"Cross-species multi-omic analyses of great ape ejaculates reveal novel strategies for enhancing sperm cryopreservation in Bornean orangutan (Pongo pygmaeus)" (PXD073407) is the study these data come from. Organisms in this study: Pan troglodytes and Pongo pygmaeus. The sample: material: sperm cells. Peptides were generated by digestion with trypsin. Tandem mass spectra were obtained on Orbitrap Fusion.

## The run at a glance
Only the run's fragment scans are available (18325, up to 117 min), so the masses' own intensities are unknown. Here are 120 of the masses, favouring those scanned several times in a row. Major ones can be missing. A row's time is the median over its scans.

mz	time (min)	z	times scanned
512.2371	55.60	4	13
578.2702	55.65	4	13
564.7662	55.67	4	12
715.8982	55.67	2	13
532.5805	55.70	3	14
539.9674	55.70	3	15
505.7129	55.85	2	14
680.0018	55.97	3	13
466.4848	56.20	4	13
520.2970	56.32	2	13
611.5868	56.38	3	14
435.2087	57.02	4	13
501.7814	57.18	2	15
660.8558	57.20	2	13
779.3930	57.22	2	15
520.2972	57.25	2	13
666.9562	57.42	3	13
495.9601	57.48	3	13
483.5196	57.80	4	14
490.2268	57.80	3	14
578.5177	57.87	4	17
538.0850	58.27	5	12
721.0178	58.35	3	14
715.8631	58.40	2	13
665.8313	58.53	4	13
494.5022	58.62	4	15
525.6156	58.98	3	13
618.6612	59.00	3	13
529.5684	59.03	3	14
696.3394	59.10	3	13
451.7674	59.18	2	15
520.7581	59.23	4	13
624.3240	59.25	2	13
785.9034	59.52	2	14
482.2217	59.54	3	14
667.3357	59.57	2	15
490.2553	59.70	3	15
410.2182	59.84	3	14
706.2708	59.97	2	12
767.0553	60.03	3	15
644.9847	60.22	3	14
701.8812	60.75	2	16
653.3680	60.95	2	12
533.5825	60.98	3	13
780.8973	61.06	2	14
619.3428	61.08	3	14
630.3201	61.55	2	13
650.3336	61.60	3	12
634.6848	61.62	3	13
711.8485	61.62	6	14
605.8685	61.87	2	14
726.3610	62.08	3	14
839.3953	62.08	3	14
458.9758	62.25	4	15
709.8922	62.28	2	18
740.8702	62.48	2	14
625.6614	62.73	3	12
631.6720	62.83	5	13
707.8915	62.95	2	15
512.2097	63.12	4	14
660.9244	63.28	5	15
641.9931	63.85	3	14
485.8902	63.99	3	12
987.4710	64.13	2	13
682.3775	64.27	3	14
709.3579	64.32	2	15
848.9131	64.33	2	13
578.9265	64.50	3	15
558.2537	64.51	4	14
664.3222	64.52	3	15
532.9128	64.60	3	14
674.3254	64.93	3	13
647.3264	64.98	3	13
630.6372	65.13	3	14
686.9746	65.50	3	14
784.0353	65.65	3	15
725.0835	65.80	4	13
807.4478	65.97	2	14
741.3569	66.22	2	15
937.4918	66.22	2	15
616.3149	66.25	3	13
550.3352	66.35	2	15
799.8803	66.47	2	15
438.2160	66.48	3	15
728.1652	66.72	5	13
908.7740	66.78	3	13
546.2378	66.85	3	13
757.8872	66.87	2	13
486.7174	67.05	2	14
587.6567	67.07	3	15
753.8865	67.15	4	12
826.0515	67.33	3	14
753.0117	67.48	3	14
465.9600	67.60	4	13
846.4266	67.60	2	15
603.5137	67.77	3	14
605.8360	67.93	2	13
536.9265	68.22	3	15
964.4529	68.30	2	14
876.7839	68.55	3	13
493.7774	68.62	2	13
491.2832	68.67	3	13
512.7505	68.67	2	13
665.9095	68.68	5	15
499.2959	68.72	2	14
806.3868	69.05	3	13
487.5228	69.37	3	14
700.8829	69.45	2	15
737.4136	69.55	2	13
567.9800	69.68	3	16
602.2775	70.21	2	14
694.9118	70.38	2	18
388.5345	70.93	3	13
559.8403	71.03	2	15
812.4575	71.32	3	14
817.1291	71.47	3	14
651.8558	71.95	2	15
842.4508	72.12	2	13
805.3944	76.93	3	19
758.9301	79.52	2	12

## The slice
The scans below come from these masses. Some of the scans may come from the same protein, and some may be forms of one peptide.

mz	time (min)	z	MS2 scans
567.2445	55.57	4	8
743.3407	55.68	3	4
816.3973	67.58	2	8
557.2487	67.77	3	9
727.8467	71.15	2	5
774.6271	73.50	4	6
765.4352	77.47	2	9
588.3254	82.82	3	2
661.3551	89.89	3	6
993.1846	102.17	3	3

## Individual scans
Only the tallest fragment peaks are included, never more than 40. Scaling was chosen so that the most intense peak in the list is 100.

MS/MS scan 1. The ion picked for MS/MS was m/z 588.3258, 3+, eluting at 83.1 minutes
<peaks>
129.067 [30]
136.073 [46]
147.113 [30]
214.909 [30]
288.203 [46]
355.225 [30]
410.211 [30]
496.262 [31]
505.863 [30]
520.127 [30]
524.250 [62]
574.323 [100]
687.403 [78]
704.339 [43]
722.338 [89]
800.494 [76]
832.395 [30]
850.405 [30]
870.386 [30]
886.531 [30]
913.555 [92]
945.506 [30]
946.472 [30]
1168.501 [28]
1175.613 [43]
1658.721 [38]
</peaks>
Peaks accounted for: 136.073 [Imm-Y] | 147.113 [y1] | 574.323 [y5] | 687.403 [y6] | 704.339 [b6-H2O] | 722.338 [b6] | 800.494 [y7] | 832.395 [b7-H2O] | 850.405 [b7] | 913.555 [y8] | 946.472 [b8-NH3]
Peptide: QPVSFYQLLLQEVAK 90%
Protein: Fibronectin type III domain-containing protein 8 (FNDC8, H2QCP2)

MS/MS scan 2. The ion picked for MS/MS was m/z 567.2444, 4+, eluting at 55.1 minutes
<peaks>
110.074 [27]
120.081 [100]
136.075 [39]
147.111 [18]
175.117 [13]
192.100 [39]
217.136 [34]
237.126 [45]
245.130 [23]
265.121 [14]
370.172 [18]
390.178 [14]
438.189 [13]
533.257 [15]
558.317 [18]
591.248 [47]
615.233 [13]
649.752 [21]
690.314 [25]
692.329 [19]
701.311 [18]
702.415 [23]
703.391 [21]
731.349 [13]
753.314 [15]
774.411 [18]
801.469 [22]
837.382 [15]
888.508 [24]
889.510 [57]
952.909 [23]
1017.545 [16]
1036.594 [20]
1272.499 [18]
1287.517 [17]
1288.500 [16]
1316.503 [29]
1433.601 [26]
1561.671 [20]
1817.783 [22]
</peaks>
Peaks accounted for: 110.074 [Imm-H] | 120.081 [Imm-F] | 136.075 [Imm-Y] | 237.126 [a2] | 265.121 [b2] | 370.172 [int PSGQ] | 390.178 [y3] | 591.248 [y5] | 690.314 [y6] | 837.382 [y7] | 952.909 [y19^2] | 1316.503 [b14] | 1433.601 [y13] | 1561.671 [y15] | 1817.783 [y18]
Peptide: YTPSGQAGAAASESLFVSNHAY + a potassium ion in place of a proton (+37.956 Da) (site open) 40%
Protein: Fructose-bisphosphate aldolase A (ALDOA, A5A6I5), if the peptide is right

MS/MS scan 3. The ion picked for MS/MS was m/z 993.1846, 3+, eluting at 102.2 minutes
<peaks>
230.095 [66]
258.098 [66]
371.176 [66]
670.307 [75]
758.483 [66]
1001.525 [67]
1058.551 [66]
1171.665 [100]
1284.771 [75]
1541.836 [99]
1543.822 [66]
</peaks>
Peaks accounted for: 371.176 [int IPC(+57.02)] | 758.483 [y7] | 1171.665 [y11] | 1284.771 [y12] | 1541.836 [y14]
Peptide: GLYGIDEEVFLSIPC(+57.02)ILGENGITNLIK 60%
Protein: L-lactate dehydrogenase (LDHAL6B, H2Q9I9), if the peptide is right

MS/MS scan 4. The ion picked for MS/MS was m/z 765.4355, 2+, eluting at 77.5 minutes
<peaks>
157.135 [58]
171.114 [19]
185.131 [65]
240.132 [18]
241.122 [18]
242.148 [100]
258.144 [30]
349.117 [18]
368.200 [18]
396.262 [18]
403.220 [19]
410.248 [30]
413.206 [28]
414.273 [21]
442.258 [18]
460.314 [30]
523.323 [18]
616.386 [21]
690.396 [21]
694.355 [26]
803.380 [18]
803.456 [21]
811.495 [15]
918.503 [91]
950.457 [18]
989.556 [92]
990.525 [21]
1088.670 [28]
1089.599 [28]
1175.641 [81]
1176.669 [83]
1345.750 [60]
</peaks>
Peaks accounted for: 157.135 [a2] | 185.131 [b2] | 240.132 [int GLS-H2O] | 242.148 [b3] | 258.144 [int GLS] | 442.258 [b5] | 460.314 [y4] | 523.323 [b6-H2O] | 690.396 [y6] | 918.503 [y8] | 989.556 [y9] | 1175.641 [y11] | 1345.750 [y13]
Peptide: AIGLSVADLTESILK 99%
Protein: L-lactate dehydrogenase (LDHAL6B, H2Q9I9)

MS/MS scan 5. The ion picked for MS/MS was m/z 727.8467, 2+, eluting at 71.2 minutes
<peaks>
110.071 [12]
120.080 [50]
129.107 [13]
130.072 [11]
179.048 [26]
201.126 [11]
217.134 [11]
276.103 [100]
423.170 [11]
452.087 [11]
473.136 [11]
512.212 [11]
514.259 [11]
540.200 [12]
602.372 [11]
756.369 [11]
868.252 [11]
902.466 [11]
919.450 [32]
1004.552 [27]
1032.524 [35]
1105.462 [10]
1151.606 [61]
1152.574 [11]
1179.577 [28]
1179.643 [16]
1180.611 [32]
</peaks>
Peaks accounted for: 120.080 [Imm-F] | 179.048 [y1] | 276.103 [y2] | 423.170 [y3] | 514.259 [b4] | 919.450 [b7] | 1032.524 [b8]
Peptide: RLEDLEYLFPC(+57.02) 99%
Protein: Fibronectin type III domain-containing protein 8 (FNDC8, H2QCP2)

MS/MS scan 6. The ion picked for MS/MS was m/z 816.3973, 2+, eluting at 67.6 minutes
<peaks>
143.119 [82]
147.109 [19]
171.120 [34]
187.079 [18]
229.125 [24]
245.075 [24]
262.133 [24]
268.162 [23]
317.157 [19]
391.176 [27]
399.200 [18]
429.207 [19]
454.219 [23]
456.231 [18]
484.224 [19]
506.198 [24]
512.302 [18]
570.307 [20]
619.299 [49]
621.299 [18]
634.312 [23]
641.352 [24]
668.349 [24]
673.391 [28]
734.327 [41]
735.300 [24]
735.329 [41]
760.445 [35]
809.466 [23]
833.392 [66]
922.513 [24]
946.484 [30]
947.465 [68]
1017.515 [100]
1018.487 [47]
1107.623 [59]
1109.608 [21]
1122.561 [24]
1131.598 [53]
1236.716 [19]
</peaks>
Peaks accounted for: 143.119 [a2] | 619.299 [y5] | 734.327 [y6] | 833.392 [y7] | 946.484 [y8] | 1017.515 [y9]
Peptide: GLSDELALVDLDEDK 90%
Protein: L-lactate dehydrogenase (LDHAL6B, H2Q9I9)

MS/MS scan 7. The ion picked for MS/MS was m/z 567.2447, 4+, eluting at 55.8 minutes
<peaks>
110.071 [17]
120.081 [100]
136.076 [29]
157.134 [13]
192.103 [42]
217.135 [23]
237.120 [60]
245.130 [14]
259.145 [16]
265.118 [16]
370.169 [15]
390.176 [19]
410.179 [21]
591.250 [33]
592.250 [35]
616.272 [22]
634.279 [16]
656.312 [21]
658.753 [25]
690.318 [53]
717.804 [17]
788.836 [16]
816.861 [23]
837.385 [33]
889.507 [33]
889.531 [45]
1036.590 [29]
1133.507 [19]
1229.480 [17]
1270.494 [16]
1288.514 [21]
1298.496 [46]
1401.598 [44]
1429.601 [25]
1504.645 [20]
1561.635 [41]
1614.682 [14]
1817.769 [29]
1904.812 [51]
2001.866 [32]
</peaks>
Peaks accounted for: 110.071 [Imm-H] | 120.081 [Imm-F] | 136.076 [Imm-Y] | 237.120 [a2] | 265.118 [b2] | 370.169 [int PSGQ] | 390.176 [y3] | 410.179 [int SNHA] | 591.250 [y5] | 616.272 [b6-H2O] | 634.279 [b6] | 690.318 [y6] | 816.861 [y16^2] | 837.385 [y7] | 1229.480 [b13] | 1298.496 [b14-H2O] | 1401.598 [a15] | 1429.601 [b15] | 1504.645 [y14] | 1561.635 [y15] | 1614.682 [y16-H2O] | 1817.769 [y18] | 1904.812 [y19] | 2001.866 [y20]
Peptide: YTPSGQAGAAASESLFVSNHAY with a calcium ion in place of two protons (+37.947 Da) (unlocalised) 90%
Protein: Fructose-bisphosphate aldolase A (ALDOA, A5A6I5)

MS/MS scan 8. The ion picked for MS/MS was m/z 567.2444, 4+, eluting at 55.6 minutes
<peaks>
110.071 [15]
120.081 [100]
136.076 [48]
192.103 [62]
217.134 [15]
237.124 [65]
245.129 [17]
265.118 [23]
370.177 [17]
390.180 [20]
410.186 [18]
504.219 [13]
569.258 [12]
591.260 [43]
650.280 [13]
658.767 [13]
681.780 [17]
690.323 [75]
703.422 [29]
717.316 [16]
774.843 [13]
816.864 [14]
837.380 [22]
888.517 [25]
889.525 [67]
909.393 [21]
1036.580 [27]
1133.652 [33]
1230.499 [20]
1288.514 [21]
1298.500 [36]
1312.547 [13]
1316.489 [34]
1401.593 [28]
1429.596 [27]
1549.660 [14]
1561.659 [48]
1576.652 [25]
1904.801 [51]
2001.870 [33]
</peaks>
The same precursor as scan 7 and at about the same time. A modification may sit on another residue here, which would move the fragments between the two sites. Recurring here: that scan's y3, y5, y6, y7, y15, y16^2, y19 and y20.
Peaks accounted for: 110.071 [Imm-H] | 120.081 [Imm-F] | 136.076 [Imm-Y] | 237.124 [a2] | 265.118 [b2] | 390.180 [y3] | 410.186 [y7-H2O^2] | 504.219 [y4] | 591.260 [y5] | 681.780 [y12^2] | 690.323 [y6] | 717.316 [y13^2] | 816.864 [y16^2] | 837.380 [y7] | 909.393 [y18^2] | 1288.514 [a14] | 1298.500 [b14-H2O] | 1316.489 [b14] | 1401.593 [a15] | 1429.596 [b15] | 1561.659 [y15] | 1576.652 [b16] | 1904.801 [y19] | 2001.870 [y20]
Peptide: YTPSGQAGAAASESLFVSNHAY with a potassium ion in place of a proton (+37.956 Da); the site is not settled 90%
Protein: Fructose-bisphosphate aldolase A (ALDOA, A5A6I5)

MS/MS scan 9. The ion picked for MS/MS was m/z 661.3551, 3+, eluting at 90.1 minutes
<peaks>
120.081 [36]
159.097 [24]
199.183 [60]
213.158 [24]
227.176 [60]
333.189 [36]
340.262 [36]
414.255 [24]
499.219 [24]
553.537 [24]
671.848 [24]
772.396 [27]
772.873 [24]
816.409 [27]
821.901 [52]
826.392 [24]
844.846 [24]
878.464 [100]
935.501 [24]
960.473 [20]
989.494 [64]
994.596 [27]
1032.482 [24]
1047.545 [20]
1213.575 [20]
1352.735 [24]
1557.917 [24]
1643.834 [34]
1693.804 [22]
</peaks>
Peaks accounted for: 199.183 [a2] | 213.158 [int IV] | 227.176 [b2] | 333.189 [y2] | 340.262 [b3] | 671.848 [y11^2] | 821.901 [y14^2] | 878.464 [y15^2] | 989.494 [b9]
Peptide: LLIVSNPVDILTYVAWK with a calcium ion in place of two protons (+37.947 Da) (unlocalised) 20%; else LIIVSNPVDILTYVAWK, carrying a calcium ion in place of two protons (+37.947 Da) at an undetermined site 20%
Protein: L-lactate dehydrogenase (LDHAL6B, H2Q9I9), if the peptide is right

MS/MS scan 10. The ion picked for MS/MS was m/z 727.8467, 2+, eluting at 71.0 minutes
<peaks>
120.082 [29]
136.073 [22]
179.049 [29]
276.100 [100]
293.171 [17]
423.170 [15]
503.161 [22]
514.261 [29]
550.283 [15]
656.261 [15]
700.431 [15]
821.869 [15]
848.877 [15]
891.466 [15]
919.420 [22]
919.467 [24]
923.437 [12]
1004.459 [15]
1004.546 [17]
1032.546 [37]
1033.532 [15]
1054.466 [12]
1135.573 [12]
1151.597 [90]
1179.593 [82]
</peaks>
The same precursor as scan 5 and at about the same time. The peaks in common include that scan's b4, b7, b8, y1, y2 and y3.
Peaks accounted for: 120.082 [Imm-F] | 179.049 [y1] | 276.100 [y2] | 423.170 [y3] | 514.261 [b4] | 919.467 [b7] | 923.437 [y7-H2O] | 1004.546 [a8] | 1032.546 [b8] | 1179.593 [b9]
Peptide: RLEDLEYLFPC(+57.02) 99%
Protein: Fibronectin type III domain-containing protein 8 (FNDC8, H2QCP2)

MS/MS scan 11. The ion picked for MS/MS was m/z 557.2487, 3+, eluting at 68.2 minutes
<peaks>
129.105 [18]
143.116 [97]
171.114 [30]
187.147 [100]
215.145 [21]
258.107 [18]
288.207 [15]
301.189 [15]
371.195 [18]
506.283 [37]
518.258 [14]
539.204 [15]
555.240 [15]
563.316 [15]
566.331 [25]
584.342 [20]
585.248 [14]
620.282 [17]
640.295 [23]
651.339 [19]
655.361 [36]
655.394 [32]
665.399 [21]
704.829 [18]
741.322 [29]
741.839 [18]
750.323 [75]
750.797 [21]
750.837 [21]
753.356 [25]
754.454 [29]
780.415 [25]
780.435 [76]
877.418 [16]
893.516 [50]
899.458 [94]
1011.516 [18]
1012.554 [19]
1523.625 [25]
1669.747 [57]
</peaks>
Peaks accounted for: no ion series assigned
Peptide: unassigned

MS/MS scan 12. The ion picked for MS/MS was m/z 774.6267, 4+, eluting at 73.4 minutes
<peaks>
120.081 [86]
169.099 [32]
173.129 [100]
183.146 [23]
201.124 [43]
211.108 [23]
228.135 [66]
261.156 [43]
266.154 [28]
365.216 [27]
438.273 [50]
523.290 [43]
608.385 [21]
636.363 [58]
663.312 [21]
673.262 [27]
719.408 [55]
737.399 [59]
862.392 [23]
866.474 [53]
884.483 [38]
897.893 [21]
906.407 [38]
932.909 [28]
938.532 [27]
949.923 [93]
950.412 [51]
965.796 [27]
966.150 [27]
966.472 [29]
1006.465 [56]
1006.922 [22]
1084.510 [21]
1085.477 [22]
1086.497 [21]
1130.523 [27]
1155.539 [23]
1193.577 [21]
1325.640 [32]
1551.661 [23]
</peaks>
Peaks accounted for: 120.081 [Imm-F] | 173.129 [a2] | 201.124 [b2] | 261.156 [y2] | 365.216 [int VPPA] | 523.290 [int PPAVTG] | 897.893 [y17-NH3^2] | 906.407 [y17^2] | 949.923 [y18^2] | 1006.465 [y19^2] | 1130.523 [y21^2]
Peptide: TVPPAVTGITFLSGGQSEEEASINLNAINK with a calcium ion in place of two protons (+37.947 Da); the site is not settled 40%
Protein: Fructose-bisphosphate aldolase A (ALDOA, A5A6I5), if the peptide is right

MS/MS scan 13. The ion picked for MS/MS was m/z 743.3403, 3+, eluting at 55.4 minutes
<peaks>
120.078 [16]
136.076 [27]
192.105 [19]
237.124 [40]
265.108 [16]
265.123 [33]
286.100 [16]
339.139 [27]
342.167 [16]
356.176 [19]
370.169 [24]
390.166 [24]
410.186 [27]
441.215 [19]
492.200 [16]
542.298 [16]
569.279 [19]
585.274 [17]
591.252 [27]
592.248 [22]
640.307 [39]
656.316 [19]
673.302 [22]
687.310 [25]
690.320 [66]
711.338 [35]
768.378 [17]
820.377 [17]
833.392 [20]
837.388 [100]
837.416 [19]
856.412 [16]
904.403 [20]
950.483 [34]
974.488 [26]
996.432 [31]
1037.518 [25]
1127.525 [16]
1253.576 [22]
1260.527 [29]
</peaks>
Compared with scan 8, this peptide measures about 37.95 Da lighter. Shared peaks include that scan's b2, y5, y6 and y7.
Peaks accounted for: 120.078 [Imm-F] | 136.076 [Imm-Y] | 237.124 [a2] | 265.123 [b2] | 339.139 [int SNH] | 370.169 [int PSGQ] | 410.186 [y7-H2O^2] | 591.252 [y5] | 673.302 [y6-NH3] | 687.310 [b7-H2O] | 690.320 [y6] | 820.377 [y7-NH3] | 833.392 [b9] | 837.388 [y7] | 904.403 [b10] | 950.483 [y8] | 1037.518 [y9] | 1253.576 [y11] | 1260.527 [b14-H2O]
Peptide: YTPSGQAGAAASESLFVSNHAY 90%
Protein: Fructose-bisphosphate aldolase A (ALDOA, A5A6I5)

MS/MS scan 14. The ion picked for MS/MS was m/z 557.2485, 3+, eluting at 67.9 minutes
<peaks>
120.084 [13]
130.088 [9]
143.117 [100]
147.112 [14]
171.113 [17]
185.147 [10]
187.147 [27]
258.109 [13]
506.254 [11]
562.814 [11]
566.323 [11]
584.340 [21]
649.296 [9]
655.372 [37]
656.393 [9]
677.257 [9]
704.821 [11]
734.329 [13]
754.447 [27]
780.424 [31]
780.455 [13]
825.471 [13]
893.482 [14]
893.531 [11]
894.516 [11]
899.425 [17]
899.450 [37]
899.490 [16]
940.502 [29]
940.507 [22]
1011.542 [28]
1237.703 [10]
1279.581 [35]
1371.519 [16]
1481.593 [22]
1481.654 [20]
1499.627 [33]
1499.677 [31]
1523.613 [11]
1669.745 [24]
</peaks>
Peaks accounted for: no ion series assigned
Peptide: unassigned

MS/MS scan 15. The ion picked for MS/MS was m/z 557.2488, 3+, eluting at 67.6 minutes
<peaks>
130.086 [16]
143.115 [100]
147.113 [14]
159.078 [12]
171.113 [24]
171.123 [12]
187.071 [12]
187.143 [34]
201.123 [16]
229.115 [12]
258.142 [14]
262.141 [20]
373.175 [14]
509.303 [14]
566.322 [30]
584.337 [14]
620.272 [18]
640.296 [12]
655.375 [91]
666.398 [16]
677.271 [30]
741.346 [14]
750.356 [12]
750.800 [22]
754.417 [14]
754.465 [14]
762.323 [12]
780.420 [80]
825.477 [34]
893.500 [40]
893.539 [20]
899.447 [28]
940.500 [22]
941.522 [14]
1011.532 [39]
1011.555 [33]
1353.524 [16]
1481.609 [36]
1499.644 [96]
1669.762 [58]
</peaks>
Peaks accounted for: 130.086 [y1-NH3] | 147.113 [y1] | 171.113 [b2] | 258.142 [b3] | 262.141 [y2] | 373.175 [b4] | 640.296 [y11-H2O^2] | 1499.644 [y13] | 1669.762 [precursor]
Peptide: GLSDELALVDLDEDK with a calcium ion in place of two protons (+37.947 Da); the site is not settled 30%
Protein: L-lactate dehydrogenase (LDHAL6B, H2Q9I9), if the peptide is right

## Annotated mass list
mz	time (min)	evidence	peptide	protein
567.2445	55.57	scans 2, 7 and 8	YTPSGQAGAAASESLFVSNHAY with a calcium ion in place of two protons (+37.947 Da); the site is not settled	ALDOA
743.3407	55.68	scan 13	YTPSGQAGAAASESLFVSNHAY	ALDOA
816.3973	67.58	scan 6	GLSDELALVDLDEDK	LDHAL6B
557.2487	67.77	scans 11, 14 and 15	GLSDELALVDLDEDK + a calcium ion in place of two protons (+37.947 Da) (site open) (only a guess)	LDHAL6B, if the peptide is right
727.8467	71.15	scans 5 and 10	RLEDLEYLFPC(+57.02)	FNDC8
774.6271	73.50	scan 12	TVPPAVTGITFLSGGQSEEEASINLNAINK, carrying a calcium ion in place of two protons (+37.947 Da) at an undetermined site (only a guess)	ALDOA, if the peptide is right
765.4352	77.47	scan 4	AIGLSVADLTESILK	LDHAL6B
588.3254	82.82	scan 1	QPVSFYQLLLQEVAK	FNDC8
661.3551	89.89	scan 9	LLIVSNPVDILTYVAWK + a calcium ion in place of two protons (+37.947 Da) (site open) (only a guess)	LDHAL6B, if the peptide is right
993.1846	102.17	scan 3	GLYGIDEEVFLSIPC(+57.02)ILGENGITNLIK (uncertain)	LDHAL6B, if the peptide is right

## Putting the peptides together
- Scans 1, 5 and 10: 2 peptides of Fibronectin type III domain-containing protein 8 (FNDC8, H2QCP2). These scans cover residues 205-219 and 314-324 of its 324 residues.
- Scans 4 and 6: 2 peptides of L-lactate dehydrogenase (LDHAL6B, H2Q9I9). These scans cover residues 92-106 and 300-314 of its 381 residues. Scans 3, 9 and 15 may belong here too.